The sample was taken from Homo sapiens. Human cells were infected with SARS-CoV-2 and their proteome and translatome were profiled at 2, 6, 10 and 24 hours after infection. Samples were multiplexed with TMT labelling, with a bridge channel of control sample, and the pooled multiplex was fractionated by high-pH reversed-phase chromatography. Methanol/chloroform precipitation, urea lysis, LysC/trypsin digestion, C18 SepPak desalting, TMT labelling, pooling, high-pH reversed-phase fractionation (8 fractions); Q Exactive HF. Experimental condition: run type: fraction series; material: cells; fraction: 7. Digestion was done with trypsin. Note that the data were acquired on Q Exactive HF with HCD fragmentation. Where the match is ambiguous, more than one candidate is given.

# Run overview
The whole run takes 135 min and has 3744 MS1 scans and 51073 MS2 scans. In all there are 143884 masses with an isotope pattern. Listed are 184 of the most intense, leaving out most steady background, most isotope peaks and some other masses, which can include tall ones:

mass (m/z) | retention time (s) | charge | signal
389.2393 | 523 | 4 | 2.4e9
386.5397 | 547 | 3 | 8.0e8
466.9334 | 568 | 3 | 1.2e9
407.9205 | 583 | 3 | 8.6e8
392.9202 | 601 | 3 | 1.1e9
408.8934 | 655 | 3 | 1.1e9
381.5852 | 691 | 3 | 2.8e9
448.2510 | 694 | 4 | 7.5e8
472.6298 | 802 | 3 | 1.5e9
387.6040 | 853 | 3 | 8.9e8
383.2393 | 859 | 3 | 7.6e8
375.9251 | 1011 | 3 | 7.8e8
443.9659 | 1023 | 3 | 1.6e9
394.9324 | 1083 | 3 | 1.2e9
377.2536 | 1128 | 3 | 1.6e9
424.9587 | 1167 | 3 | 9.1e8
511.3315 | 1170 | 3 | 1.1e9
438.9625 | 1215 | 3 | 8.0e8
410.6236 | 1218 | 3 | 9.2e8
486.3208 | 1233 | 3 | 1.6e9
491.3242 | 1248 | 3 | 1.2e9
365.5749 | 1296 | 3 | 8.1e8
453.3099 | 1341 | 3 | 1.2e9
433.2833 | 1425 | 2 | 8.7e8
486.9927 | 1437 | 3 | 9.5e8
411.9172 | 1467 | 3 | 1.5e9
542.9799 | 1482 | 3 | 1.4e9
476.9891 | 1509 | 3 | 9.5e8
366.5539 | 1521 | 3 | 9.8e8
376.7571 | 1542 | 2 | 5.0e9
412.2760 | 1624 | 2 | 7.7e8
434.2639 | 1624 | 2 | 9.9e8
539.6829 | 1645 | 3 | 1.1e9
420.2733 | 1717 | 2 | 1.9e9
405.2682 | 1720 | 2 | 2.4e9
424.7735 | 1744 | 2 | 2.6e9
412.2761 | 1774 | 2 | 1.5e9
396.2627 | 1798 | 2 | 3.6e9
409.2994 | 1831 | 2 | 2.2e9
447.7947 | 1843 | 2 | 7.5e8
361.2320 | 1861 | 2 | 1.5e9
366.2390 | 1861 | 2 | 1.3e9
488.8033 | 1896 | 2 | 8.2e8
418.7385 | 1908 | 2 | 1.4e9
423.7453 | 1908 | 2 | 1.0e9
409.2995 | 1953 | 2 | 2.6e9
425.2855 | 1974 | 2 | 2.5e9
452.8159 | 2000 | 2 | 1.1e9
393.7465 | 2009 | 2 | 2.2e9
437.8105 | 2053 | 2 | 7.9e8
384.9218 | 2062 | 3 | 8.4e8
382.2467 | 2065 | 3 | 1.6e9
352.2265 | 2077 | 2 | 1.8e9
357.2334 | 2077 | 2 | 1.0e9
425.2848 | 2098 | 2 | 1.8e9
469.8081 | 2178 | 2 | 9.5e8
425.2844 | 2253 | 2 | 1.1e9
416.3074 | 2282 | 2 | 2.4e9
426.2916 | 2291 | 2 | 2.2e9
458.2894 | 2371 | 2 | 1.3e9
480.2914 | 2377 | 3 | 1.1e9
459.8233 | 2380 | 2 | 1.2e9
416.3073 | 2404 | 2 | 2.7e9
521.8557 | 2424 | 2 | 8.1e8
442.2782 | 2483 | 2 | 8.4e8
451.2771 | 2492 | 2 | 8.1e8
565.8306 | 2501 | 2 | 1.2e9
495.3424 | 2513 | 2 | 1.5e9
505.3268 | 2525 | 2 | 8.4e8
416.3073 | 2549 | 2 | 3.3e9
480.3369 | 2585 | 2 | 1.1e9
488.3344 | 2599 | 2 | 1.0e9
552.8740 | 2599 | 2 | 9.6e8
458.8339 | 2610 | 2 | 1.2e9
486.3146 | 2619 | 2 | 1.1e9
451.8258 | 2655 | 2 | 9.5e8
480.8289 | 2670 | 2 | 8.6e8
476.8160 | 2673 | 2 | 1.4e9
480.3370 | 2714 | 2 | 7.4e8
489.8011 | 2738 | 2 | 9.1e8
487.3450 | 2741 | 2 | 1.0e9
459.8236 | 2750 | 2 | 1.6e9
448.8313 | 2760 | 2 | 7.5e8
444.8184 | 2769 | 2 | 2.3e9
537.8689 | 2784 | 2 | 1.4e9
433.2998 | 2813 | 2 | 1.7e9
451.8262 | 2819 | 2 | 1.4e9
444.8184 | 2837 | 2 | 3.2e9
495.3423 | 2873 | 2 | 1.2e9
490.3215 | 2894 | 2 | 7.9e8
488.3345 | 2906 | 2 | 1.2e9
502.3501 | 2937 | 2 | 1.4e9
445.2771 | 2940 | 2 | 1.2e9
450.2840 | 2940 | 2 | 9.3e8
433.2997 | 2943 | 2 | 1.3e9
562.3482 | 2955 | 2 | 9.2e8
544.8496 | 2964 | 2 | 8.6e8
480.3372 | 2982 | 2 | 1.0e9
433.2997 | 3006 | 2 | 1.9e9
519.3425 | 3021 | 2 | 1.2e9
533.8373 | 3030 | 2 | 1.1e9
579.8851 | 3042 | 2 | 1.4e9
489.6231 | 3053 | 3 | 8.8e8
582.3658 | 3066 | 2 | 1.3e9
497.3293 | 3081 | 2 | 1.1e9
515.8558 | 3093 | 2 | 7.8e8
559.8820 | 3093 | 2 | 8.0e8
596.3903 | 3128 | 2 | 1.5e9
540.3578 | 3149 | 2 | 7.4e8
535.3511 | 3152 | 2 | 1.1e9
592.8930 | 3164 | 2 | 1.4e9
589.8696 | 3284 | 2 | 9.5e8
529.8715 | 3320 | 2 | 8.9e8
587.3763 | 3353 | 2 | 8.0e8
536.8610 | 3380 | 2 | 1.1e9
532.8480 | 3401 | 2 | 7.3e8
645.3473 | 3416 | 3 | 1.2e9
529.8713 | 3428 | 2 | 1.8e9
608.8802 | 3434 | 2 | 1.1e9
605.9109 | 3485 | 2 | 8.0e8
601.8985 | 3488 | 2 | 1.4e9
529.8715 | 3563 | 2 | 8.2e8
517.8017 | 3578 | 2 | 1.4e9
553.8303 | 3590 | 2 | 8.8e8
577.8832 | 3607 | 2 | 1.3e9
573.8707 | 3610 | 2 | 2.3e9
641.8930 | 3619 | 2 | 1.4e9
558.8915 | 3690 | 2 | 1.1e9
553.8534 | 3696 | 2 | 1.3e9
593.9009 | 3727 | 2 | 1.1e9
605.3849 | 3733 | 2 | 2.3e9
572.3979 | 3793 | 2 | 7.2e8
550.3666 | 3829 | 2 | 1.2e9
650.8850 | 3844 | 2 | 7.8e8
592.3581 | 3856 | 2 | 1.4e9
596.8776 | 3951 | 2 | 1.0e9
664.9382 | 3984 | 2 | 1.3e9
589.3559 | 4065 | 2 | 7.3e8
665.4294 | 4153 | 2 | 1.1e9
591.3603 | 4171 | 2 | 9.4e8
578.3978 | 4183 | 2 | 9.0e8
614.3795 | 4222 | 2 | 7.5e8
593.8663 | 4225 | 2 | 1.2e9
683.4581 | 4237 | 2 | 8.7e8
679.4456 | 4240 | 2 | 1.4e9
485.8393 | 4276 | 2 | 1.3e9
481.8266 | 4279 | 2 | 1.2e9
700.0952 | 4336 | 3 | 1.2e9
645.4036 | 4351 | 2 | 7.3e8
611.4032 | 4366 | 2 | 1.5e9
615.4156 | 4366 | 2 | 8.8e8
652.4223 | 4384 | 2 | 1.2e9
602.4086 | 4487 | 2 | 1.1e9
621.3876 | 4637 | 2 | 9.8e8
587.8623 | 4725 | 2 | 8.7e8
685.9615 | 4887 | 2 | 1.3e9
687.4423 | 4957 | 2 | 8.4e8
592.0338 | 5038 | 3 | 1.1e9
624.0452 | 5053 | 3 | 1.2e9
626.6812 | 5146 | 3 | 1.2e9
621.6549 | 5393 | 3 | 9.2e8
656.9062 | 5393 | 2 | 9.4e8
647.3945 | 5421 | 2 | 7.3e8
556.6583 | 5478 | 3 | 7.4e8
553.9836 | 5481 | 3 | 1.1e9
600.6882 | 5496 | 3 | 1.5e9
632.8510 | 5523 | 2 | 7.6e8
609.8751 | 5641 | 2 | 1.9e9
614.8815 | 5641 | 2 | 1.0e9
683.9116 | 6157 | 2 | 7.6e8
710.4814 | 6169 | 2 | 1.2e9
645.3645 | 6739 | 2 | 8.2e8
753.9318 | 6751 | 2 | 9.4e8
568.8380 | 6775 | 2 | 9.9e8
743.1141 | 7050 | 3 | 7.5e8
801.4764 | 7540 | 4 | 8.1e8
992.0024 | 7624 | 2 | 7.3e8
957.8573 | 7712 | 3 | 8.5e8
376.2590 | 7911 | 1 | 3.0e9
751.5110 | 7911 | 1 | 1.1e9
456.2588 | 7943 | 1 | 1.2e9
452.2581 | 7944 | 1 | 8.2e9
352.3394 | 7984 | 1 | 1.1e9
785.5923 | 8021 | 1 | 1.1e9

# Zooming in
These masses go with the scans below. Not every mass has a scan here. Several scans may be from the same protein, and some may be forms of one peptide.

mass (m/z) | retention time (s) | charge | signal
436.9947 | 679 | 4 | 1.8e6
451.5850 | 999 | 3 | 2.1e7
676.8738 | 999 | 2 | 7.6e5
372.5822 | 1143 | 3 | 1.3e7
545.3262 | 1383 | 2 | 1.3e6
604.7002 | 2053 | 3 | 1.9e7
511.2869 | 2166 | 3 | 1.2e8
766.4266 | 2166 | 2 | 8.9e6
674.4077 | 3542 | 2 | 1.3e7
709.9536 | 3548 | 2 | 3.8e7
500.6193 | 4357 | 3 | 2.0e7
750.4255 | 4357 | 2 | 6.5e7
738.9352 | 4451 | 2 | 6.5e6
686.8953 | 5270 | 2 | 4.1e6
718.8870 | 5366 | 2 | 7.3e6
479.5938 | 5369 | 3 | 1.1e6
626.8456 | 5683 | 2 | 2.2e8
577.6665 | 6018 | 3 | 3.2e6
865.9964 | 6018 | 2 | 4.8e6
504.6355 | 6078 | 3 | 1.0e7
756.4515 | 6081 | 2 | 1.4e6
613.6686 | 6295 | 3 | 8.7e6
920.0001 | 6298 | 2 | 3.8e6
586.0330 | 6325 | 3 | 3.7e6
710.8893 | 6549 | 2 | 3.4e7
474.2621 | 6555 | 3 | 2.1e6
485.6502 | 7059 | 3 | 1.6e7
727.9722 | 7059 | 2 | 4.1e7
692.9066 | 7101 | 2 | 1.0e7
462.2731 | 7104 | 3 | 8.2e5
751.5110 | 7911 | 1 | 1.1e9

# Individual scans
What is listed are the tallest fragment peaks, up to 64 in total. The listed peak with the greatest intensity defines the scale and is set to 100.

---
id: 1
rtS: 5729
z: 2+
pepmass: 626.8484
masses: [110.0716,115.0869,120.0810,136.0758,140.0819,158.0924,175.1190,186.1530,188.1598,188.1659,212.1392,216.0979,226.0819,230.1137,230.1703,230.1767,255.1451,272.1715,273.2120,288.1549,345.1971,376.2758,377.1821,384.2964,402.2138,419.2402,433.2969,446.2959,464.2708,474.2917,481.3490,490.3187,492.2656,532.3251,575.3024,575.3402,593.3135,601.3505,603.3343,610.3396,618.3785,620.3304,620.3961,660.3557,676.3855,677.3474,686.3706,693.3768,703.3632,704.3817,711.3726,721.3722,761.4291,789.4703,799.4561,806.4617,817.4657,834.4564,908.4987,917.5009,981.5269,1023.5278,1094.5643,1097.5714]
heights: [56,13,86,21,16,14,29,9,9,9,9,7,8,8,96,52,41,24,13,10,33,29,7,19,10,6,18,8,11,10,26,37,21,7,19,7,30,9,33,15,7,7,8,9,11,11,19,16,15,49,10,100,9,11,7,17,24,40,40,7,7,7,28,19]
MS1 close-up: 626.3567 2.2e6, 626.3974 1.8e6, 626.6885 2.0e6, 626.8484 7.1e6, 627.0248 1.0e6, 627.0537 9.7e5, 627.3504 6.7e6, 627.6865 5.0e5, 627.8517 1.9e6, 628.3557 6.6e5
Fragment annotation: 175.1190 y1 +R | 272.1715 y2 +P | 419.2402 y3 +F | 532.3251 y4 +L | 761.4291 y6 +TQ | 908.4987 y7 +F | 345.1971 b1 +(+229.16)-D | 492.2656 b2 +F | 593.3135 b3 +T | 721.3722 b4 +Q | 834.4564 b5 +L | 981.5269 b6 +F | 158.0924 y1-NH3 | 255.1451 y2-NH3 | 402.2138 y3-NH3 | 575.3024 b3-H2O | 703.3632 b4-H2O | 464.2708 a2 | 693.3768 a4 | 806.4617 a5 | 377.1821 int. FTQ | 120.0810 imm(F) | 230.1703 whole tag
Putative peptide: (+229.16)-DFTQLFPR (prob. 0.99)

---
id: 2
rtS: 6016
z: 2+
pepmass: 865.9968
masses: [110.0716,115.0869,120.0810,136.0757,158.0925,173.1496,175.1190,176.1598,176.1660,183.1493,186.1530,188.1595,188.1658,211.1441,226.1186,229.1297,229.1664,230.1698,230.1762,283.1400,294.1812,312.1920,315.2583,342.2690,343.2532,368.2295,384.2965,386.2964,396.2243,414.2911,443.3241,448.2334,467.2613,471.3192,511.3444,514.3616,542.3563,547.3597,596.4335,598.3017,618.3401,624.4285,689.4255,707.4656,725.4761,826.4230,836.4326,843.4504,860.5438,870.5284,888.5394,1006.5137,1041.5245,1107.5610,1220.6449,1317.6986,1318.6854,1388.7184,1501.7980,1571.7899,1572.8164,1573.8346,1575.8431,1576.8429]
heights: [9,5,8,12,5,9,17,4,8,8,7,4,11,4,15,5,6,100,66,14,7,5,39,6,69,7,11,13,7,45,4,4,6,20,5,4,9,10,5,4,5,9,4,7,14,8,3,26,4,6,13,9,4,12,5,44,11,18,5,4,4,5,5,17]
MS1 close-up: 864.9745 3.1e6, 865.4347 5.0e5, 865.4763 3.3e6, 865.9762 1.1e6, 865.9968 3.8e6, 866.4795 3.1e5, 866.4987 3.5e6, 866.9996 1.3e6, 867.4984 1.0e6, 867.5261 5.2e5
Fragment annotation: 175.1190 y1 +R | 448.2334 y4 +AMA | 618.3401 y6 +GL | 843.4504 y8 +PQ | 1006.5137 y9 +Y | 1107.5610 y10 +T | 1220.6449 y11 +I | 1317.6986 y12 +P | 343.2532 b1 +(+229.16)-L | 414.2911 b2 +A | 511.3444 b3 +P | 624.4285 b4 +I | 725.4761 b5 +T | 888.5394 b6 +Y | 158.0925 y1-NH3 | 229.1297 y2-NH3 | 826.4230 y8-NH3 | 707.4656 b5-H2O | 870.5284 b6-H2O | 315.2583 a1 | 386.2964 a2 | 596.4335 a4 | 860.5438 a6 | 183.1493 int. PI-CO | 211.1441 int. PI | 226.1186 int. PQ | 283.1400 int. PQG | 294.1812 int. PIT-H2O | 312.1920 int. PIT | 396.2243 int. PQGL | 467.2613 int. PQGLA | 598.3017 int. PQGLAM | 136.0757 imm(Y) | 230.1698 whole tag
Putative peptide: (+229.16)-LAPITYPQGLAMAR (prob. 0.99)

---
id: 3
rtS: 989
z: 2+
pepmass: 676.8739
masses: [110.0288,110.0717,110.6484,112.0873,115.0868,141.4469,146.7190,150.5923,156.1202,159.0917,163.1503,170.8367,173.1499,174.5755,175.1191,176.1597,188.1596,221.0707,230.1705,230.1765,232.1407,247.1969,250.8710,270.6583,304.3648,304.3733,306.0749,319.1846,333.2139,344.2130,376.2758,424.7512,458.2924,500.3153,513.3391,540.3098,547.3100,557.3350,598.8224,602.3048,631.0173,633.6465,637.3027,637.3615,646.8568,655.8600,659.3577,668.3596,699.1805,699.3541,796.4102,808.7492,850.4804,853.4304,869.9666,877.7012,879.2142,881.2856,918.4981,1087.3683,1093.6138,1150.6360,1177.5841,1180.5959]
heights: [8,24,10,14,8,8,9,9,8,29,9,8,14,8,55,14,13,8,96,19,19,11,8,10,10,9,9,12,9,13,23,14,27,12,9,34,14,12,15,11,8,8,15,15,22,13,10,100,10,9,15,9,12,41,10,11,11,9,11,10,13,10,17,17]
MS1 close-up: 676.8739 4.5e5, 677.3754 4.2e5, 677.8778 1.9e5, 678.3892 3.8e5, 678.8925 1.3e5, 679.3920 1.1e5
Fragment annotation: 175.1191 y1 +R | 232.1407 y2 +G | 602.3048 y5 +PSW | 699.3541 y6 +P | 796.4102 y7 +P | 853.4304 y8 +G | 344.2130 b1 +(+229.16)-N | 500.3153 b2 +R | 557.3350 b3 +G | 424.7512 b6++ +PPP | 540.3098 b3-NH3 | 637.3615 b4-NH3 | 918.4981 b7-NH3 | 668.3596 p-NH3++ | 112.0873 imm(R-NH3) | 159.0917 imm(W) | 230.1705 whole tag
Putative peptide: (+229.16)-NRGPPPSWGR (prob. 0.99)

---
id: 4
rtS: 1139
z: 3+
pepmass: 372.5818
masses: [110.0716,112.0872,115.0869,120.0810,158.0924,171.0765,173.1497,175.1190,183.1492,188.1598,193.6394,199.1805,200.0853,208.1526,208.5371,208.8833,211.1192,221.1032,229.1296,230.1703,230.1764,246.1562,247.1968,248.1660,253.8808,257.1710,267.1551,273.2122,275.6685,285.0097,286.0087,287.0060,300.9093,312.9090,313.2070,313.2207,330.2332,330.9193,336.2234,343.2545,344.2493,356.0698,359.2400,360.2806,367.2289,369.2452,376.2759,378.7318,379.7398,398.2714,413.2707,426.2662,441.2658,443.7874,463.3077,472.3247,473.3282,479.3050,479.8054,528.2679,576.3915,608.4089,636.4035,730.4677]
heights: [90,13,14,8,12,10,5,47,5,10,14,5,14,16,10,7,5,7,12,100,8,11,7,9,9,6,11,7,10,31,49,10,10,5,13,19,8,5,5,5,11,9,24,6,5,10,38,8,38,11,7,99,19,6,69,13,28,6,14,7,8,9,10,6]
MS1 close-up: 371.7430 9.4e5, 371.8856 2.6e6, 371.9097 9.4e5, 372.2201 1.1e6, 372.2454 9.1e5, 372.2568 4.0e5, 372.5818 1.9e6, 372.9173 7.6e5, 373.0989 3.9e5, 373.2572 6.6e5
Fragment annotation: no assignments
Putative peptide: unknown

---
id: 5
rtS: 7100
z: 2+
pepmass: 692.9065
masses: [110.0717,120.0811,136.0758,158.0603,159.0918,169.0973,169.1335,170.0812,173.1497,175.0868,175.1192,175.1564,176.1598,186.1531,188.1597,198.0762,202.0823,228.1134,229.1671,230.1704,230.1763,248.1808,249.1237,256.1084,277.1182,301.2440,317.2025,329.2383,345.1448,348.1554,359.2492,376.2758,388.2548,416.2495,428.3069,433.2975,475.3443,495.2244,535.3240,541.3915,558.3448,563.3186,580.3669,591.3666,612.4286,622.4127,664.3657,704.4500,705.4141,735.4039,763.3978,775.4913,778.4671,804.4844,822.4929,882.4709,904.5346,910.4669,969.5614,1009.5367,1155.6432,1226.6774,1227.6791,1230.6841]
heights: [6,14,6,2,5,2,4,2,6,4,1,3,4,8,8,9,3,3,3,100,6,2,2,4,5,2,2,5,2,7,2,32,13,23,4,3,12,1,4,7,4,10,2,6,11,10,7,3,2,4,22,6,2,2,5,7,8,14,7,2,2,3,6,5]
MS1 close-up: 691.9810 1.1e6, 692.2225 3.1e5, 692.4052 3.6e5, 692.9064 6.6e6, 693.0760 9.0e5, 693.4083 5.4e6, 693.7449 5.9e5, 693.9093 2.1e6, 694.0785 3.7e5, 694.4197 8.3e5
Fragment annotation: 376.2758 y1 +K(+229.16) | 475.3443 y2 +V | 622.4127 y3 +F | 822.4929 y5 +EA | 969.5614 y6 +F | 416.2495 b1 +(+229.16)-W | 563.3186 b2 +F | 763.3978 b4 +EA | 910.4669 b5 +F | 1009.5367 b6 +V | 359.2492 y1-NH3 | 804.4844 y5-H2O | 388.2548 a1 | 535.3240 a2 | 664.3657 a3 | 735.4039 a4 | 882.4709 a5 | 348.1554 int. FEA | 495.2244 int. FEAF | 120.0811 imm(F) | 159.0918 imm(W) | 230.1704 whole tag
Putative peptide: (+229.16)-WFEAFVK(+229.16) (prob. 0.95)

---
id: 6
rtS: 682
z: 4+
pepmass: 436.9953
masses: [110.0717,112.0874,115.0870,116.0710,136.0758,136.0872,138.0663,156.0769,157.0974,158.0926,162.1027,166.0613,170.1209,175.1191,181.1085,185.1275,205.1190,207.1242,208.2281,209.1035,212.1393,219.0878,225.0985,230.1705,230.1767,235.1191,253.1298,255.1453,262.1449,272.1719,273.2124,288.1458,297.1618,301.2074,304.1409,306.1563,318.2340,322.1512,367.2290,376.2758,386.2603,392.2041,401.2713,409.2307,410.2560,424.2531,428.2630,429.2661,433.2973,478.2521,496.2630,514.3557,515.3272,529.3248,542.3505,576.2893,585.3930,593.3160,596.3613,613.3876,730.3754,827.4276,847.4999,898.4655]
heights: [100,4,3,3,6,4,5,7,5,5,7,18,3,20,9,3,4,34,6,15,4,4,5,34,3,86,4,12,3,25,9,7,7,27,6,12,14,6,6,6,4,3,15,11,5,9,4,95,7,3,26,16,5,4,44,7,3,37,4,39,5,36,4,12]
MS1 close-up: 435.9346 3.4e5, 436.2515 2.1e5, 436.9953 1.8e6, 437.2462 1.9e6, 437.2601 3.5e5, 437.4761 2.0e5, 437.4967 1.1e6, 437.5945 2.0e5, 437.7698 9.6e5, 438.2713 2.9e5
Fragment annotation: 175.1191 y1 +R | 272.1719 y2 +P | 409.2307 y3 +H | 205.1190 y3++ | 496.2630 y4 +S | 593.3160 y5 +P | 297.1618 y5++ | 730.3754 y6 +H | 827.4276 y7 +P | 898.4655 y8 +A | 301.2074 b1 +(+229.16)-A | 429.2661 b2 +Q | 542.3505 b3 +L | 613.3876 b4 +A | 847.4999 b6 +PH | 424.2531 b6++ | 158.0926 y1-NH3 | 255.1453 y2-NH3 | 392.2041 y3-NH3 | 478.2521 y4-H2O | 576.2893 y5-NH3 | 596.3613 b4-NH3 | 273.2124 a1 | 401.2713 a2 | 514.3557 a3 | 585.3930 a4 | 181.1085 int. HA-CO | 185.1275 int. LA | 207.1242 int. PH-CO | 209.1035 int. HA | 225.0985 int. SH | 235.1191 int. PH | 304.1409 int. HPS-H2O | 306.1563 int. APH | 322.1512 int. HPS | 110.0717 imm(H) | 112.0874 imm(R-NH3) | 230.1705 whole tag
Putative peptide: (+229.16)-AQLAPHAPHPSHPR (prob. 0.99)

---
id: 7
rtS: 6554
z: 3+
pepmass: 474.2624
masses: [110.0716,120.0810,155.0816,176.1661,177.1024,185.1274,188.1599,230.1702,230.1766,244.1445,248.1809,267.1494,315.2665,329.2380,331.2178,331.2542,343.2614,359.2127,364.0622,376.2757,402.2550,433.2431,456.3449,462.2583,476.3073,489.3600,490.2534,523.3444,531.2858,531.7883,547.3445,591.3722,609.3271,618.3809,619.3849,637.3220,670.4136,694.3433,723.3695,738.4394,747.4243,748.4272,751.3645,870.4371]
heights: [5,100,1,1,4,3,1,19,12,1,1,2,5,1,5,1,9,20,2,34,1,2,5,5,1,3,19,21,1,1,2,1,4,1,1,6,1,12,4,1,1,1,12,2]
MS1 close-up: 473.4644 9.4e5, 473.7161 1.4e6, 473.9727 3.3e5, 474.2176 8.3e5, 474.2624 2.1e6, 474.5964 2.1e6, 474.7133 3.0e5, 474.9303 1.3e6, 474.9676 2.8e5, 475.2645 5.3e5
Fragment annotation: 376.2757 y1 +K(+229.16) | 523.3444 y2 +F | 670.4136 y3 +F | 531.7883 y7++ | 359.2127 b1 +(+229.16)-E | 490.2534 b2 +M | 637.3220 b3 +F | 694.3433 b4 +G | 751.3645 b5 +G | 331.2178 a1 | 462.2583 a2 | 609.3271 a3 | 723.3695 a5 | 120.0810 imm(F) | 230.1702 whole tag
Putative peptide: (+229.16)-EMFGGFFK(+229.16) (prob. 0.99)

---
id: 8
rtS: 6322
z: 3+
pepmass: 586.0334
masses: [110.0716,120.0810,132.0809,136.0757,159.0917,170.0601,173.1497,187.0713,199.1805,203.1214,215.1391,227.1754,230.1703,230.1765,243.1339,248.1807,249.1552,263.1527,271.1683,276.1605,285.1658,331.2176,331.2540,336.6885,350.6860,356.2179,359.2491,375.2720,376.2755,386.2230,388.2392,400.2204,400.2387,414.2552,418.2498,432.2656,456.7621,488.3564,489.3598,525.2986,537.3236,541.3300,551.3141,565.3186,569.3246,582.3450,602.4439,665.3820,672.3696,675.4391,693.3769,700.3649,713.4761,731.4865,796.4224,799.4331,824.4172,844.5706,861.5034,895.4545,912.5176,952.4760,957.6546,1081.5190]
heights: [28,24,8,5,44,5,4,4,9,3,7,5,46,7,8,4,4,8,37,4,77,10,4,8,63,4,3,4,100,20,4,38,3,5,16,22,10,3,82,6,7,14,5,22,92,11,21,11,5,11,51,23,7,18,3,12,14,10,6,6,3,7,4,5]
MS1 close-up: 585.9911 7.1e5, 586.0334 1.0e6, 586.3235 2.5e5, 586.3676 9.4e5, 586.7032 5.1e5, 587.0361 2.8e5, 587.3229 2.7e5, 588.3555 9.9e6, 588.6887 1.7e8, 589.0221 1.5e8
Fragment annotation: 376.2755 y1 +K(+229.16) | 489.3598 y2 +I | 602.4439 y3 +I | 731.4865 y4 +E | 844.5706 y5 +L | 957.6546 y6 +L | 331.2176 b1 +(+229.16)-T | 432.2656 b2 +T | 569.3246 b3 +H | 285.1658 b3++ | 700.3649 b4 +M | 350.6860 b4++ | 799.4331 b5 +V | 400.2204 b5++ | 912.5176 b6 +L | 456.7621 b6++ | 359.2491 y1-NH3 | 713.4761 y4-H2O | 414.2552 b2-H2O | 551.3141 b3-H2O | 276.1605 b3-H2O++ | 541.3300 a3 | 672.3696 a4 | 199.1805 int. LL-CO | 215.1391 int. LE-CO | 227.1754 int. LL | 243.1339 int. LE | 356.2179 int. LLE | 110.0716 imm(H) | 230.1703 whole tag
Putative peptide: (+229.16)-TTHMVLLEIIK(+229.16) (prob. 0.99)

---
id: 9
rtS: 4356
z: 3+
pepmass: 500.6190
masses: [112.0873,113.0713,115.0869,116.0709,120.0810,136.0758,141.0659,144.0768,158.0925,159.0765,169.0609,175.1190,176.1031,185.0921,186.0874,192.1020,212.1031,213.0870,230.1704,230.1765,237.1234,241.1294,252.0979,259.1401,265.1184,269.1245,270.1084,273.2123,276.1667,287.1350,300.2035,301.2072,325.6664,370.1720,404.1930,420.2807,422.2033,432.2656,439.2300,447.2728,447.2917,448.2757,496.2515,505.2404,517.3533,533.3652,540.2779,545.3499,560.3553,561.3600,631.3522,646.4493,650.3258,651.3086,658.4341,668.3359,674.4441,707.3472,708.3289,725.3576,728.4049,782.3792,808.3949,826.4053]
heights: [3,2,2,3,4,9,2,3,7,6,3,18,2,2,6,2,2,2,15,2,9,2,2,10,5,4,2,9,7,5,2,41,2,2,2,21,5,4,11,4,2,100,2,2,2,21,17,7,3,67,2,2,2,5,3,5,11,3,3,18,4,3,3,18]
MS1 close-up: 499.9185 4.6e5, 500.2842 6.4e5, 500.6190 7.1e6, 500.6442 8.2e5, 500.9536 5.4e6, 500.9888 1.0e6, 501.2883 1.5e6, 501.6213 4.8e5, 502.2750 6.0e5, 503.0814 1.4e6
Fragment annotation: 175.1190 y1 +R | 276.1667 y2 +T | 439.2300 y3 +Y | 540.2779 y4 +T | 668.3359 y5 +Q | 725.3576 y6 +G | 826.4053 y7 +T | 301.2072 b1 +(+229.16)-A | 448.2757 b2 +F | 561.3600 b3 +I | 674.4441 b4 +I | 158.0925 y1-NH3 | 259.1401 y2-NH3 | 422.2033 y3-NH3 | 650.3258 y5-H2O | 651.3086 y5-NH3 | 325.6664 y5-H2O++ | 707.3472 y6-H2O | 708.3289 y6-NH3 | 808.3949 y7-H2O | 273.2123 a1 | 420.2807 a2 | 533.3652 a3 | 646.4493 a4 | 141.0659 int. TG-H2O | 159.0765 int. TG | 186.0874 int. GQ | 237.1234 int. TY-CO | 265.1184 int. TY | 269.1245 int. TGQ-H2O | 287.1350 int. TGQ | 112.0873 imm(R-NH3) | 120.0810 imm(F) | 136.0758 imm(Y) | 230.1704 whole tag
Putative peptide: (+229.16)-AFIITGQTYTR (prob. 0.99)

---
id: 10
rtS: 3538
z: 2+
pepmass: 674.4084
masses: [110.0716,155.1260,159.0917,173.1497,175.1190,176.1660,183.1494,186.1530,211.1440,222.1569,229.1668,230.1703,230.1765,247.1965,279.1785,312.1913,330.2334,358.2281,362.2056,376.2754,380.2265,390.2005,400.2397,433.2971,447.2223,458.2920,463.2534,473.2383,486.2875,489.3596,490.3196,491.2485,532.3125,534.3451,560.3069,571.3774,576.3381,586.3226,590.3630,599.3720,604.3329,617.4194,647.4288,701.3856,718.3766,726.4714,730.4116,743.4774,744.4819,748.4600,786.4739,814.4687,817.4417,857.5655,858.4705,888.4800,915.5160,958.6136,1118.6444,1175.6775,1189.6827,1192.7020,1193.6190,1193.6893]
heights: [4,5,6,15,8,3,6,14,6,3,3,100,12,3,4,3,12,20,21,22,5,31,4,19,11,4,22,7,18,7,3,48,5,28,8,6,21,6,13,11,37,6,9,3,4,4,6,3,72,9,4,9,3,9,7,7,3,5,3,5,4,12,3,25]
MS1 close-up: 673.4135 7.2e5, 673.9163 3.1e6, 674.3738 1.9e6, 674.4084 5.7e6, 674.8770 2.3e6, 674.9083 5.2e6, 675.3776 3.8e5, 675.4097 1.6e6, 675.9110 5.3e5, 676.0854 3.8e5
Fragment annotation: 376.2754 y1 +K(+229.16) | 433.2971 y2 +G | 534.3451 y3 +T | 647.4288 y4 +L | 744.4819 y5 +P | 857.5655 y6 +L | 958.6136 y7 +T | 390.2005 b1 +(+229.16)-C(+57.02) | 491.2485 b2 +T | 604.3329 b3 +L | 701.3856 b4 +P | 814.4687 b5 +L | 915.5160 b6 +T | 726.4714 y5-H2O | 473.2383 b2-H2O | 586.3226 b3-H2O | 362.2056 a1 | 463.2534 a2 | 576.3381 a3 | 786.4739 a5 | 183.1494 int. LP-CO | 211.1440 int. LP | 312.1913 int. TLP | 230.1703 whole tag
Putative peptide: (+229.16)-C(+57.02)TLPLTGK(+229.16) (prob. 0.99)

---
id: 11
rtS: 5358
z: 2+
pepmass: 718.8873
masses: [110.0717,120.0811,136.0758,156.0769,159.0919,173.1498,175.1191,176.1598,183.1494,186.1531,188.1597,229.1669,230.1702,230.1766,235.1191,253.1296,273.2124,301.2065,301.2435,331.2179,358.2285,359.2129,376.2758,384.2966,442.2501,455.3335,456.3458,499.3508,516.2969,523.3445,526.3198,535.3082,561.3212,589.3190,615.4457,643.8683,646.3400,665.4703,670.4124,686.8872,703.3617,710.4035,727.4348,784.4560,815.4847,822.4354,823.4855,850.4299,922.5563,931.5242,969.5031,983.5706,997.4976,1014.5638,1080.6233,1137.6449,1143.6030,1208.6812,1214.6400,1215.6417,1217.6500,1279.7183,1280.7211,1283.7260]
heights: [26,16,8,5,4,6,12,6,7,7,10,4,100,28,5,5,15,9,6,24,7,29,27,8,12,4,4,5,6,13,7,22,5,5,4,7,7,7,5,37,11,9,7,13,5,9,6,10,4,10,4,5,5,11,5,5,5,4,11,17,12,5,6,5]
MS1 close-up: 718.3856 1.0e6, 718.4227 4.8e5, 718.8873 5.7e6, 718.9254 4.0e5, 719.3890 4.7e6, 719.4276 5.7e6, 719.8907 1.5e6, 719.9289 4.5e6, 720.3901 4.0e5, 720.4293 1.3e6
Against scan 7, this peptide measures about 15.99 Da heavier. Shared peaks include that scan's b1, y1, y2 and y3.
Fragment annotation: 376.2758 y1 +K(+229.16) | 523.3445 y2 +F | 670.4124 y3 +F | 727.4348 y4 +G | 784.4560 y5 +G | 931.5242 y6 +F | 359.2129 b1 +(+229.16)-E | 710.4035 y4-NH3 | 1014.5638 y7-CH4SO | 442.2501 b2-CH4SO | 589.3190 b3-CH4SO | 646.3400 b4-CH4SO | 703.3617 b5-CH4SO | 850.4299 b6-CH4SO | 997.4976 b7-CH4SO | 331.2179 a1 | 686.8872 p-CH4SO++ | 120.0811 imm(F) | 230.1702 whole tag
Putative peptide: (+229.16)-EM(+15.99)FGGFFK(+229.16) (prob. 0.99)
Apparently also in the isolation window: (+229.16)-AGPPASIVPLMR/2 at m/z 719.43, with 175.1191 y1 | 358.2285 b2 | 516.2969 y4 | 815.4847 y7 | 823.4855 b7 | 922.5563 b8 | 983.5706 y9 | 1080.6233 y10 | 1137.6449 y11

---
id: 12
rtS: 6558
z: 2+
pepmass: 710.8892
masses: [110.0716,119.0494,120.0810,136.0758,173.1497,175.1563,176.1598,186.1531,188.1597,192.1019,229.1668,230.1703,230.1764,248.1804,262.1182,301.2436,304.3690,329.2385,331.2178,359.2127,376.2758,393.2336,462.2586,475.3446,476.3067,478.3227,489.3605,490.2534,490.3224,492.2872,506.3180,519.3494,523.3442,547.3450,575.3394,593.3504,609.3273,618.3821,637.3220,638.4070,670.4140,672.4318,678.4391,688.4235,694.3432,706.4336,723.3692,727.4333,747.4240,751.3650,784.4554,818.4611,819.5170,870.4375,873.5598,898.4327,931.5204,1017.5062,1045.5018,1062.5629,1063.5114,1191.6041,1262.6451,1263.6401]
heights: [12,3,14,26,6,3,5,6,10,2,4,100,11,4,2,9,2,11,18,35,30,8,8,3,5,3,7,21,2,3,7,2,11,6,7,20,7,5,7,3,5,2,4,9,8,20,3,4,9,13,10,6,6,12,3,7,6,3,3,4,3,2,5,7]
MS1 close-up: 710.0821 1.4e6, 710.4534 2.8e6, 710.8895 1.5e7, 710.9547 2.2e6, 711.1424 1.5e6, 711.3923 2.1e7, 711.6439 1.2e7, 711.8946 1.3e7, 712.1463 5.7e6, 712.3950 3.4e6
The same neutral mass as scan 7, at another charge and at about the same time. The peaks in common include that scan's b1, b2, b3, b4, b5, y1, y2 and y3.
Fragment annotation: 376.2758 y1 +K(+229.16) | 523.3442 y2 +F | 670.4140 y3 +F | 727.4333 y4 +G | 784.4554 y5 +G | 931.5204 y6 +F | 1062.5629 y7 +M | 359.2127 b1 +(+229.16)-E | 490.2534 b2 +M | 637.3220 b3 +F | 694.3432 b4 +G | 751.3650 b5 +G | 898.4327 b6 +F | 1045.5018 b7 +F | 506.3180 y2-NH3 | 331.2178 a1 | 462.2586 a2 | 609.3273 a3 | 723.3692 a5 | 870.4375 a6 | 1017.5062 a7 | 262.1182 int. FGG | 120.0810 imm(F) | 230.1703 whole tag
Putative peptide: (+229.16)-EMFGGFFK(+229.16) (prob. 0.99)
Apparently also in the isolation window: (+229.16)-YISLIYTNYEAGK(+229.16)DDYVK(+229.16)/4 at m/z 711.39, with 475.3446 y2 | 593.3504 b3 | 638.4070 y3 | 706.4336 b4 | 819.5170 b5

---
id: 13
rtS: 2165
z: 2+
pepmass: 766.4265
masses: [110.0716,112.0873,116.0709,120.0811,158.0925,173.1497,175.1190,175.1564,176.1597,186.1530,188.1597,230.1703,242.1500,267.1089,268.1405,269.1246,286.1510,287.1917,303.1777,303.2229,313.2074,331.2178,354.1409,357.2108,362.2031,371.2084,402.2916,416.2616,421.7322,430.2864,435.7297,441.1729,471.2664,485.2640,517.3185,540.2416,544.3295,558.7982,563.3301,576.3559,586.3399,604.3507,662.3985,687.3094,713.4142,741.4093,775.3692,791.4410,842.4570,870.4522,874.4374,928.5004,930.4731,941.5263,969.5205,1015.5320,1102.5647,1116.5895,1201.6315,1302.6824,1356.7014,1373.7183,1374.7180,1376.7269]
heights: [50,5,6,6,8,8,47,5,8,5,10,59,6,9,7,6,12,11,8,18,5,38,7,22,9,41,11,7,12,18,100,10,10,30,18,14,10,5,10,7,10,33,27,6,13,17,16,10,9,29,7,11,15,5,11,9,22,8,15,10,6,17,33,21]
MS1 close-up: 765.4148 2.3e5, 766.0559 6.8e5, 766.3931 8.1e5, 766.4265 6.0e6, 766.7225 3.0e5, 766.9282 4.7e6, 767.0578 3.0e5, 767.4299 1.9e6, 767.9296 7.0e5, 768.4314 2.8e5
Fragment annotation: 175.1190 y1 +R | 303.1777 y2 +Q | 416.2616 y3 +L | 563.3301 y4 +F | 662.3985 y5 +V | 791.4410 y6 +E | 928.5004 y7 +H | 1015.5320 y8 +S | 1102.5647 y9 +S | 1201.6315 y10 +V | 331.2178 b1 +(+229.16)-T | 430.2864 b2 +V | 517.3185 b3 +S | 604.3507 b4 +S | 741.4093 b5 +H | 371.2084 b5++ | 870.4522 b6 +E | 435.7297 b6++ | 969.5205 b7 +V | 485.2640 b7++ | 1116.5895 b8 +F | 558.7982 b8++ | 158.0925 y1-NH3 | 286.1510 y2-NH3 | 586.3399 b4-H2O | 362.2031 b5-H2O++ | 303.2229 a1 | 402.2916 a2 | 576.3559 a4 | 713.4142 a5 | 842.4570 a6 | 941.5263 a7 | 242.1500 int. LQ | 267.1089 int. HE | 354.1409 int. SHE | 441.1729 int. SSHE | 110.0716 imm(H) | 112.0873 imm(R-NH3) | 120.0811 imm(F) | 230.1703 whole tag
Putative peptide: (+229.16)-TVSSHEVFLQR (prob. 0.99)

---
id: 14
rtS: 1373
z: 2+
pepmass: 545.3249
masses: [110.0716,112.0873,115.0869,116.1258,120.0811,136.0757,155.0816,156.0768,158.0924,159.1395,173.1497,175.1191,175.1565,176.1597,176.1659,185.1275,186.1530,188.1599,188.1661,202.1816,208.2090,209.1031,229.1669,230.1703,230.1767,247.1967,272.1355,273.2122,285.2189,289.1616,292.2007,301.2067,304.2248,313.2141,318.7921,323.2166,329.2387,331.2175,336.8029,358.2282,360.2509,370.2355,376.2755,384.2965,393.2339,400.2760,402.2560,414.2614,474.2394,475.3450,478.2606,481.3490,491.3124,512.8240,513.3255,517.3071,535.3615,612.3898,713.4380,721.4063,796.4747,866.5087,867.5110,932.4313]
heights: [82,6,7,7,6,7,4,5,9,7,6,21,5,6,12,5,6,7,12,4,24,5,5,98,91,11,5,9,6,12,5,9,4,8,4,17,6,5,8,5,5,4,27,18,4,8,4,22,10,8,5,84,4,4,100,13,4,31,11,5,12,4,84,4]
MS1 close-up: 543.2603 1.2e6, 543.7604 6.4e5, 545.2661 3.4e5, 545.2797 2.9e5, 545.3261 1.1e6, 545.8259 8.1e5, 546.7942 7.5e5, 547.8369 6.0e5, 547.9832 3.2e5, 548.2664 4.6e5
Fragment annotation: no assignments
Putative peptide: not identified

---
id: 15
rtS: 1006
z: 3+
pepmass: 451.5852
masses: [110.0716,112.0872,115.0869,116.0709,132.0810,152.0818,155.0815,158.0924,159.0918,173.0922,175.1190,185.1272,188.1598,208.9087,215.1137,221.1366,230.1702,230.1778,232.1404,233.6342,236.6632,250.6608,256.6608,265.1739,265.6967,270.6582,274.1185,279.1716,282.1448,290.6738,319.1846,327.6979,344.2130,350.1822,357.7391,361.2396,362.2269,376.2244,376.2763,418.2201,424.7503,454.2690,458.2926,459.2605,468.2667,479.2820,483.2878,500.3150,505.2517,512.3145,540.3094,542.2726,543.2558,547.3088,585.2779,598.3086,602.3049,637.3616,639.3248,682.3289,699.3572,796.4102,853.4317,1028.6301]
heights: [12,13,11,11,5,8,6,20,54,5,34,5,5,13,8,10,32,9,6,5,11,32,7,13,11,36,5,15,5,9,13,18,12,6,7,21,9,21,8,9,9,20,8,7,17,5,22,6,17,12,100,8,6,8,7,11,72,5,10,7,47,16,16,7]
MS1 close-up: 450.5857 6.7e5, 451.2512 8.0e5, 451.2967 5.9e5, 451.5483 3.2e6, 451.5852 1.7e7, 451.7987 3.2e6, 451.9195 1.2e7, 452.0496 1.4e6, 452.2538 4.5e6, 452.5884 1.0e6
Same neutral mass as scan 3, at another charge and at about the same time. Recurring here: scan 3's b2, b6++, y1, y2, y5, y6, y7 and y8.
Fragment annotation: 175.1190 y1 +R | 232.1404 y2 +G | 418.2201 y3 +W | 505.2517 y4 +S | 602.3049 y5 +P | 699.3572 y6 +P | 350.1822 y6++ | 796.4102 y7 +P | 853.4317 y8 +G | 344.2130 b1 +(+229.16)-N | 500.3150 b2 +R | 250.6608 b2++ | 279.1716 b3++ +G | 327.6979 b4++ +P | 376.2244 b5++ +P | 424.7503 b6++ +P | 468.2667 b7++ +S | 158.0924 y1-NH3 | 215.1137 y2-NH3 | 585.2779 y5-NH3 | 682.3289 y6-NH3 | 483.2878 b2-NH3 | 540.3094 b3-NH3 | 270.6582 b3-NH3++ | 637.3616 b4-NH3 | 319.1846 b4-NH3++ | 459.2605 b7-H2O++ | 155.0815 int. GP | 274.1185 int. SW | 282.1448 int. PPS | 112.0872 imm(R-NH3) | 159.0918 imm(W) | 230.1702 whole tag
Putative peptide: (+229.16)-NRGPPPSWGR (prob. 0.99)

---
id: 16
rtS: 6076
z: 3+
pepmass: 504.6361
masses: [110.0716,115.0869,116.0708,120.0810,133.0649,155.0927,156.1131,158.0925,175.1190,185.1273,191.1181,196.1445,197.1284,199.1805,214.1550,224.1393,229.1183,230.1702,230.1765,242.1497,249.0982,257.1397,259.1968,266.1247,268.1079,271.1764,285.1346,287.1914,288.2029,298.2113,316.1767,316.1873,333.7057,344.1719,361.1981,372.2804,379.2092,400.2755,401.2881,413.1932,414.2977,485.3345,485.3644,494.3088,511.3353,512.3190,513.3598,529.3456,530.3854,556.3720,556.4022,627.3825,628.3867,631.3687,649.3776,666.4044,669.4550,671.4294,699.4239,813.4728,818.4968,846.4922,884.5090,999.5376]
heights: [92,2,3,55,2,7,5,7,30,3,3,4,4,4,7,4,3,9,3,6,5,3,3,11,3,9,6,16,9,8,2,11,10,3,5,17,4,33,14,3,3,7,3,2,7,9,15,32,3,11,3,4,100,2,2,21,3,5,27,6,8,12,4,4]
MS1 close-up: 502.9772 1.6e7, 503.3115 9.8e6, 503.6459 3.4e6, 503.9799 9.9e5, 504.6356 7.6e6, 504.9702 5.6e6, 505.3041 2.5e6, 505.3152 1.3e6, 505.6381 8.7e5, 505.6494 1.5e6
Fragment annotation: 175.1190 y1 +R | 288.2029 y2 +I | 401.2881 y3 +I | 529.3456 y4 +Q | 666.4044 y5 +H | 333.7057 y5++ | 813.4728 y6 +F | 884.5090 y7 +A | 999.5376 y8 +D | 287.1914 b1 +(+229.16)-G | 400.2755 b2 +I | 513.3598 b3 +I | 628.3867 b4 +D | 699.4239 b5 +A | 846.4922 b6 +F | 158.0925 y1-NH3 | 271.1764 y2-NH3 | 511.3353 y4-H2O | 512.3190 y4-NH3 | 649.3776 y5-NH3 | 259.1968 a1 | 372.2804 a2 | 485.3644 a3 | 671.4294 a5 | 818.4968 a6 | 214.1550 int. QI-CO | 229.1183 int. ID | 242.1497 int. QI | 257.1397 int. FH-CO | 266.1247 int. HQ | 285.1346 int. FH | 379.2092 int. HQI | 413.1932 int. FHQ | 110.0716 imm(H) | 120.0810 imm(F) | 230.1702 whole tag
Putative peptide: (+229.16)-GIIDAFHQIIR (prob. 0.99)

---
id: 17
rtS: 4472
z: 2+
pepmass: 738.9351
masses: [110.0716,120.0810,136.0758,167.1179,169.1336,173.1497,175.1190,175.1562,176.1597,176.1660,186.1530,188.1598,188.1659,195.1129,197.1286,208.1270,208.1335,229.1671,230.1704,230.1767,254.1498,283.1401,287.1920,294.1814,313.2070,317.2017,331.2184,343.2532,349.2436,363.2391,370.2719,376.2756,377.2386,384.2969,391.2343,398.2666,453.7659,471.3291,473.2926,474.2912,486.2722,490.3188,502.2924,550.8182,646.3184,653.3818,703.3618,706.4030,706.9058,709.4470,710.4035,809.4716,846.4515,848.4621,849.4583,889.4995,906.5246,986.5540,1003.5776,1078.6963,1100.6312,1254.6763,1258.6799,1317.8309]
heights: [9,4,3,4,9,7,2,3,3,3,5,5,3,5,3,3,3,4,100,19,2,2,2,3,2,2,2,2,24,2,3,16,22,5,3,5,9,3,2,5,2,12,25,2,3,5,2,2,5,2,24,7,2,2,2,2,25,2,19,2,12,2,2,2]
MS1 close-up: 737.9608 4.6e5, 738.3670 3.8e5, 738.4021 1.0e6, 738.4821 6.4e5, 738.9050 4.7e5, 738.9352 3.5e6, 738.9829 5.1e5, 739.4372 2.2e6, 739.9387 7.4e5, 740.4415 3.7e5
Fragment annotation: 376.2756 y1 +K(+229.16) | 490.3188 y2 +N | 653.3818 y3 +Y | 710.4035 y4 +G | 809.4716 y5 +V | 906.5246 y6 +P | 453.7659 y6++ | 1003.5776 y7 +P | 502.2924 y7++ | 1100.6312 y8 +P | 550.8182 y8++ | 377.2386 b1 +(+229.16)-F | 474.2912 b2 +P | 473.2926 y2-NH3 | 889.4995 y6-NH3 | 986.5540 y7-NH3 | 349.2436 a1 | 167.1179 int. PP-CO | 169.1336 int. PV-CO | 195.1129 int. PP | 197.1286 int. PV | 254.1498 int. PVG | 294.1814 int. PPV | 391.2343 int. PPPV | 120.0810 imm(F) | 136.0758 imm(Y) | 230.1704 whole tag
Putative peptide: (+229.16)-FPPPVGYNK(+229.16) (prob. 0.99)

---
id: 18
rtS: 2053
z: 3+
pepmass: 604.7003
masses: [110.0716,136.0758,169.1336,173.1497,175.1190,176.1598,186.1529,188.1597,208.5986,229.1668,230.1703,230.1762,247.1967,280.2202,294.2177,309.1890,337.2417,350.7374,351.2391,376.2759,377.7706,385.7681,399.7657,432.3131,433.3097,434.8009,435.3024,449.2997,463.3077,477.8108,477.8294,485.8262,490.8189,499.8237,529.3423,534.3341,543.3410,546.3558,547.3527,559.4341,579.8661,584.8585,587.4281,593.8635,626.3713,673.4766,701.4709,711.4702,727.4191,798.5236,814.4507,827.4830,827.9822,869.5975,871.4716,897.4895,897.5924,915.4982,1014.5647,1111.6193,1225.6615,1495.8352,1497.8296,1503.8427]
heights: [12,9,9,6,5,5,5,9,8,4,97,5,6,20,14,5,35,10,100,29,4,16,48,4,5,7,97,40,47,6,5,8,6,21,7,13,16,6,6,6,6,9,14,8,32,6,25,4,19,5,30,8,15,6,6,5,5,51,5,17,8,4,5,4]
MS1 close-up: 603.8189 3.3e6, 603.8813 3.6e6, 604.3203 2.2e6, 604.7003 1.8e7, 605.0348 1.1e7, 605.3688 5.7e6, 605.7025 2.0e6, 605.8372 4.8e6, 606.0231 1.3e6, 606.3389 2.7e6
Fragment annotation: 376.2759 y1 +K(+229.16) | 463.3077 y2 +S | 626.3713 y3 +Y | 727.4191 y4 +T | 814.4507 y5 +S | 915.4982 y6 +T | 1014.5647 y7 +V | 1111.6193 y8 +P | 1225.6615 y9 +N | 587.4281 b1 +(+229.16)-K(+229.16) | 294.2177 b1++ | 701.4709 b2 +N | 351.2391 b2++ | 798.5236 b3 +P | 399.7657 b3++ | 897.5924 b4 +V | 449.2997 b4++ | 499.8237 b5++ +T | 543.3410 b6++ +S | 593.8635 b7++ +T | 897.4895 y6-H2O | 490.8189 b5-H2O++ | 534.3341 b6-H2O++ | 584.8585 b7-H2O++ | 559.4341 a1 | 673.4766 a2 | 869.5975 a4 | 136.0758 imm(Y) | 230.1703 whole tag
Putative peptide: (+229.16)-K(+229.16)NPVTSTYSK(+229.16) (prob. 0.99)

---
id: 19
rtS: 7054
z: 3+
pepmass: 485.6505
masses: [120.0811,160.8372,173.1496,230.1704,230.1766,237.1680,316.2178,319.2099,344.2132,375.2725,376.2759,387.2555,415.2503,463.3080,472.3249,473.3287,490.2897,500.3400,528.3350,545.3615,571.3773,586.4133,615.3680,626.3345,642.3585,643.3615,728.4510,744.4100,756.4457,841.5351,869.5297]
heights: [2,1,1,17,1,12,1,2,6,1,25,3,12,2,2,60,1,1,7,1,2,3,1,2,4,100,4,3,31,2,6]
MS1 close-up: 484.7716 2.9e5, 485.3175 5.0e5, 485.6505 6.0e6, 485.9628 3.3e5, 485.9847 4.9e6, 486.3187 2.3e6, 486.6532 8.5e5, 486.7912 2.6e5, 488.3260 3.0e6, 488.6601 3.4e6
Fragment annotation: 376.2759 y1 +K(+229.16) | 473.3287 y2 +P | 237.1680 y2++ | 586.4133 y3 +L | 344.2132 b1 +(+229.16)-N | 415.2503 b2 +A | 528.3350 b3 +L | 643.3615 b4 +D | 756.4457 b5 +L | 869.5297 b6 +L | 626.3345 b4-NH3 | 316.2178 a1 | 387.2555 a2 | 500.3400 a3 | 615.3680 a4 | 728.4510 a5 | 841.5351 a6 | 230.1704 whole tag
Putative peptide: (+229.16)-NALDLLLPK(+229.16) (prob. 0.99)

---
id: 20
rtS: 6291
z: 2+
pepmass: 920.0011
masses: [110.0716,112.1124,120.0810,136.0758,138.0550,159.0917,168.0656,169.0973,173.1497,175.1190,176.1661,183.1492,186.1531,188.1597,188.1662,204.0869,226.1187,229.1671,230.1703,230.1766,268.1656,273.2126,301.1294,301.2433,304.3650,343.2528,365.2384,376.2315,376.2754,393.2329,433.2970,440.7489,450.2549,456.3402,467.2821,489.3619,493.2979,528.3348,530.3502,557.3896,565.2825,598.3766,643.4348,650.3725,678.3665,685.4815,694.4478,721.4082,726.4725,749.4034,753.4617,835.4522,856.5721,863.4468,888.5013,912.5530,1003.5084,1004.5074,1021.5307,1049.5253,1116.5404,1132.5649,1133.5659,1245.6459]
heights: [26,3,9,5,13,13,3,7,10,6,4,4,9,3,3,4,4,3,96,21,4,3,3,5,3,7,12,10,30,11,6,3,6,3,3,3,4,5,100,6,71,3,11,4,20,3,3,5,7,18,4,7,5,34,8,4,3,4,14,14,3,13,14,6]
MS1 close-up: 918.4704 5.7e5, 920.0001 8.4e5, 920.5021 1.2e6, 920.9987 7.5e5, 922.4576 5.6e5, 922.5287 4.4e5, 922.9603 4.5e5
Fragment annotation: 376.2754 y1 +K(+229.16) | 433.2970 y2 +G | 530.3502 y3 +P | 643.4348 y4 +I | 393.2329 b1 +(+229.16)-Y | 450.2549 b2 +G | 565.2825 b3 +D | 678.3665 b4 +L | 749.4034 b5 +A | 863.4468 b6 +N | 1049.5253 b7 +W | 726.4725 y5-CH4SO | 912.5530 y6-CH4SO | 1132.5649 b8-CH4SO | 1245.6459 b9-CH4SO | 365.2384 a1 | 650.3725 a4 | 721.4082 a5 | 835.4522 a6 | 1021.5307 a7 | 268.1656 int. IPG | 301.1294 int. NW | 136.0758 imm(Y) | 159.0917 imm(W) | 230.1703 whole tag | 1133.5659 b8-CH4SO isotope
Putative peptide: (+229.16)-YGDLANWM(+15.99)IPGK(+229.16) (prob. 0.99)

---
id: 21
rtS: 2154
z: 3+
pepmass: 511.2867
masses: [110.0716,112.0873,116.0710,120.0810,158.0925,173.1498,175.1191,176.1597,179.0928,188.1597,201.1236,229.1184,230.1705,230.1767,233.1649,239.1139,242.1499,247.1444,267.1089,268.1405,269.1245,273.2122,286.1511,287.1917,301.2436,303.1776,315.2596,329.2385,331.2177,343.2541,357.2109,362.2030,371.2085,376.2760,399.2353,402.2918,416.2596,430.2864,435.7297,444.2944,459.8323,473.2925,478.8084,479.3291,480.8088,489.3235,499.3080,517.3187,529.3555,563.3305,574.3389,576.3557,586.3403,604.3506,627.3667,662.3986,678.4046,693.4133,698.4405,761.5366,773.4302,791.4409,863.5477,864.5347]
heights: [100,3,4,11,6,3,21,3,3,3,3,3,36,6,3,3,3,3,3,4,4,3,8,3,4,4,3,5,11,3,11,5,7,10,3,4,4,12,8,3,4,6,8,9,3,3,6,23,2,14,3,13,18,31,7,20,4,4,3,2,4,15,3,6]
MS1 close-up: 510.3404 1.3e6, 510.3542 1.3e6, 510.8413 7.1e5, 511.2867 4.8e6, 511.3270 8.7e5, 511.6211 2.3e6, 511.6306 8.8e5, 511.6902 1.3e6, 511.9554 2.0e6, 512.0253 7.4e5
Same neutral mass as scan 13, at another charge and at about the same time. The peaks in common include that scan's b5++, b6++, y1, y2, y3, y4, y5 and y6.
Fragment annotation: 175.1191 y1 +R | 303.1776 y2 +Q | 416.2596 y3 +L | 563.3305 y4 +F | 662.3986 y5 +V | 791.4409 y6 +E | 331.2177 b1 +(+229.16)-T | 430.2864 b2 +V | 517.3187 b3 +S | 604.3506 b4 +S | 371.2085 b5++ +H | 435.7297 b6++ +E | 158.0925 y1-NH3 | 286.1511 y2-NH3 | 399.2353 y3-NH3 | 773.4302 y6-H2O | 499.3080 b3-H2O | 586.3403 b4-H2O | 362.2030 b5-H2O++ | 402.2918 a2 | 489.3235 a3 | 576.3557 a4 | 201.1236 int. EV-CO | 229.1184 int. EV | 239.1139 int. HE-CO | 242.1499 int. LQ | 247.1444 int. VF | 267.1089 int. HE | 110.0716 imm(H) | 112.0873 imm(R-NH3) | 120.0810 imm(F) | 230.1705 whole tag
Putative peptide: (+229.16)-TVSSHEVFLQR (prob. 0.99)

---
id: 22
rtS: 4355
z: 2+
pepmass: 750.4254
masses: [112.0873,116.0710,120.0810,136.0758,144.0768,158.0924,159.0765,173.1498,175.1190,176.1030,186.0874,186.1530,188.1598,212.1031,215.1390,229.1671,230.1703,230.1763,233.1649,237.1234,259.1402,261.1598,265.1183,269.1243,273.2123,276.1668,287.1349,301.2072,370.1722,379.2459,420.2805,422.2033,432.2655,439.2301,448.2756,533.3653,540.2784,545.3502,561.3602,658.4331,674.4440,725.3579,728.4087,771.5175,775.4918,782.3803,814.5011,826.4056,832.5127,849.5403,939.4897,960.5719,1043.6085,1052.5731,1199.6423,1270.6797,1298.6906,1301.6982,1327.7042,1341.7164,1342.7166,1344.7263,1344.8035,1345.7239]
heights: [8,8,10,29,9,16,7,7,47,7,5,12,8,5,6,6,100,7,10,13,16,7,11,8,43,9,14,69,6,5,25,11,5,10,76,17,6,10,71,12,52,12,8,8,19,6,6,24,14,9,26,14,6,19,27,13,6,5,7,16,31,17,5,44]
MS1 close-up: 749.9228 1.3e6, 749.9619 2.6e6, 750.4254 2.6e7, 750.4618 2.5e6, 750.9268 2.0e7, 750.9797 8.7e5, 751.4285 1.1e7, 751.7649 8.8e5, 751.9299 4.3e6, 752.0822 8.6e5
The same neutral mass as scan 9, in a different charge state and at about the same time. Shared peaks include that scan's b3, b4, y1, y2, y3, y4, y6 and y7.
Fragment annotation: 175.1190 y1 +R | 276.1668 y2 +T | 439.2301 y3 +Y | 540.2784 y4 +T | 725.3579 y6 +GQ | 826.4056 y7 +T | 939.4897 y8 +I | 1052.5731 y9 +I | 1199.6423 y10 +F | 301.2072 b1 +(+229.16)-A | 448.2756 b2 +F | 561.3602 b3 +I | 674.4440 b4 +I | 775.4918 b5 +T | 832.5127 b6 +G | 960.5719 b7 +Q | 158.0924 y1-NH3 | 259.1402 y2-NH3 | 422.2033 y3-NH3 | 814.5011 b6-H2O | 1043.6085 b8-H2O | 273.2123 a1 | 420.2805 a2 | 533.3653 a3 | 159.0765 int. TG | 186.0874 int. GQ | 215.1390 int. IT | 233.1649 int. FI-CO | 237.1234 int. TY-CO | 261.1598 int. FI | 265.1183 int. TY | 269.1243 int. TGQ-H2O | 287.1349 int. TGQ | 112.0873 imm(R-NH3) | 120.0810 imm(F) | 136.0758 imm(Y) | 230.1703 whole tag
Putative peptide: (+229.16)-AFIITGQTYTR (prob. 0.99)

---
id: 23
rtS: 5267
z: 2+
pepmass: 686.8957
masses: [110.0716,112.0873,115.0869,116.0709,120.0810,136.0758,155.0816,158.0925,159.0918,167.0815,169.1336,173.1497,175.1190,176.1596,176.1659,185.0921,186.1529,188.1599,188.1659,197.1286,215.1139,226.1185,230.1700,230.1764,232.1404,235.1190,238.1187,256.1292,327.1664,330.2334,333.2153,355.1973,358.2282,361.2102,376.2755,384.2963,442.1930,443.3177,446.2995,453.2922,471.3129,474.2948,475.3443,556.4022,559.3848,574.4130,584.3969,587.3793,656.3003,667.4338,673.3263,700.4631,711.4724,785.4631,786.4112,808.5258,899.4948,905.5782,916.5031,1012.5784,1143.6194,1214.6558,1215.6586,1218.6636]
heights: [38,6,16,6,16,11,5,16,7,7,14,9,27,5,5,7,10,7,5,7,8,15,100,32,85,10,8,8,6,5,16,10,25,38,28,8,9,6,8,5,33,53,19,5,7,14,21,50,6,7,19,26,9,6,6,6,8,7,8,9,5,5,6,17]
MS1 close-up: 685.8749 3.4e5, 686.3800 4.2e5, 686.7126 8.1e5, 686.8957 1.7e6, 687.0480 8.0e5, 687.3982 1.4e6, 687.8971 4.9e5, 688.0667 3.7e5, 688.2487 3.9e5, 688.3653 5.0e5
Fragment annotation: 175.1190 y1 +R | 232.1404 y2 +G | 673.3263 y7 | 786.4112 y8 +L | 899.4948 y9 +L | 1012.5784 y10 +L | 361.2102 b1 +(+229.16)-M | 474.2948 b2 +L | 587.3793 b3 +L | 700.4631 b4 +L | 158.0925 y1-NH3 | 215.1139 y2-NH3 | 656.3003 y7-NH3 | 333.2153 a1 | 446.2995 a2 | 559.3848 a3 | 238.1187 int. PSA-H2O | 256.1292 int. PSA | 327.1664 int. PSAA | 442.1930 int. PSAAD | 112.0873 imm(R-NH3) | 230.1700 whole tag
Putative peptide: (+229.16)-MLLLPSAADGR (prob. 0.99)

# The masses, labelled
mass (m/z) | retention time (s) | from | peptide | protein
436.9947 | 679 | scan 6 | (+229.16)-AQLAPHAPHPSHPR | STIM2
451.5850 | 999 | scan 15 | (+229.16)-NRGPPPSWGR | SRSF3
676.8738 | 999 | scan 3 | (+229.16)-NRGPPPSWGR | SRSF3
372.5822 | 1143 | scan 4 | unknown | -
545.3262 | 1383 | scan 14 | unknown | -
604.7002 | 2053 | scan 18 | (+229.16)-K(+229.16)NPVTSTYSK(+229.16) | PRKAA1
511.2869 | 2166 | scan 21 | (+229.16)-TVSSHEVFLQR | SNX5
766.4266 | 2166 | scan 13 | (+229.16)-TVSSHEVFLQR | SNX5
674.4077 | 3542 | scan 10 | (+229.16)-C(+57.02)TLPLTGK(+229.16) | OXCT1
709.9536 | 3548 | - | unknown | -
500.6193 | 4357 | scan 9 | (+229.16)-AFIITGQTYTR | ADSL
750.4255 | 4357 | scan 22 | (+229.16)-AFIITGQTYTR | ADSL
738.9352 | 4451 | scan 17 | (+229.16)-FPPPVGYNK(+229.16) | FMR1
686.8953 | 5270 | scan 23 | (+229.16)-MLLLPSAADGR | DNAJC2
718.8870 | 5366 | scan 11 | (+229.16)-EM(+15.99)FGGFFK(+229.16) | SNX5
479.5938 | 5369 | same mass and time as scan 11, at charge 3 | (+229.16)-EM(+15.99)FGGFFK(+229.16) | SNX5
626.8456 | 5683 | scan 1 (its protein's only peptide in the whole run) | (+229.16)-DFTQLFPR | MAPK13 (rests on one peptide)
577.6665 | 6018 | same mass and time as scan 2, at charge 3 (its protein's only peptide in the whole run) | (+229.16)-LAPITYPQGLAMAR | RAC3 (rests on one peptide)
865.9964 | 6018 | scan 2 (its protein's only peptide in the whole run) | (+229.16)-LAPITYPQGLAMAR | RAC3 (rests on one peptide)
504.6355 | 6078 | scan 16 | (+229.16)-GIIDAFHQIIR | SLC25A17
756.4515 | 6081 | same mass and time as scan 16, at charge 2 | (+229.16)-GIIDAFHQIIR | SLC25A17
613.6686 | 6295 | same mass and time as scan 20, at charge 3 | (+229.16)-YGDLANWM(+15.99)IPGK(+229.16) | OXCT1 (or a close relative)
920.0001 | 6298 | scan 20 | (+229.16)-YGDLANWM(+15.99)IPGK(+229.16) | OXCT1 (or a close relative)
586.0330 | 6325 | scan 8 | (+229.16)-TTHMVLLEIIK(+229.16) | SLC25A17
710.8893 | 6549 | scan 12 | (+229.16)-EMFGGFFK(+229.16) | SNX5
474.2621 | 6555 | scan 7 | (+229.16)-EMFGGFFK(+229.16) | SNX5
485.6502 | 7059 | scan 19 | (+229.16)-NALDLLLPK(+229.16) | ADSL
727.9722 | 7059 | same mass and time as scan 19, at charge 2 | (+229.16)-NALDLLLPK(+229.16) | ADSL
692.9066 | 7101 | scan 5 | (+229.16)-WFEAFVK(+229.16) | DNAJC2
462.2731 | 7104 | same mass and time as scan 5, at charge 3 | (+229.16)-WFEAFVK(+229.16) | DNAJC2
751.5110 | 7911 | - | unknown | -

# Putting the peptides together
- Scans 5 and 23: 2 peptides of DnaJ homolog subfamily C member 2 (DNAJC2, Q99543). These scans cover residues 1-11 and 34-40 of its 621 residues.
- Scans 7, 11, 12, 13 and 21: 2 peptides of Sorting nexin-5 (SNX5, Q9Y5X3). These scans cover residues 139-149 and 181-188 of its 404 residues.
- Scans 8 and 16: 2 peptides of Peroxisomal membrane protein PMP34 (SLC25A17, O43808). These scans cover residues 47-57 and 148-158 of its 307 residues.
- Scans 9, 19 and 22: 2 peptides of Adenylosuccinate lyase (ADSL, P30566). These scans cover residues 126-134 and 235-245 of its 484 residues.
- Scans 10 and 20: 2 peptides of Succinyl-CoA:3-ketoacid coenzyme A transferase 1, mitochondrial (OXCT1, P55809). These scans cover residues 407-418 and 456-463 of its 520 residues. 1 of the peptides could also come from a close relative.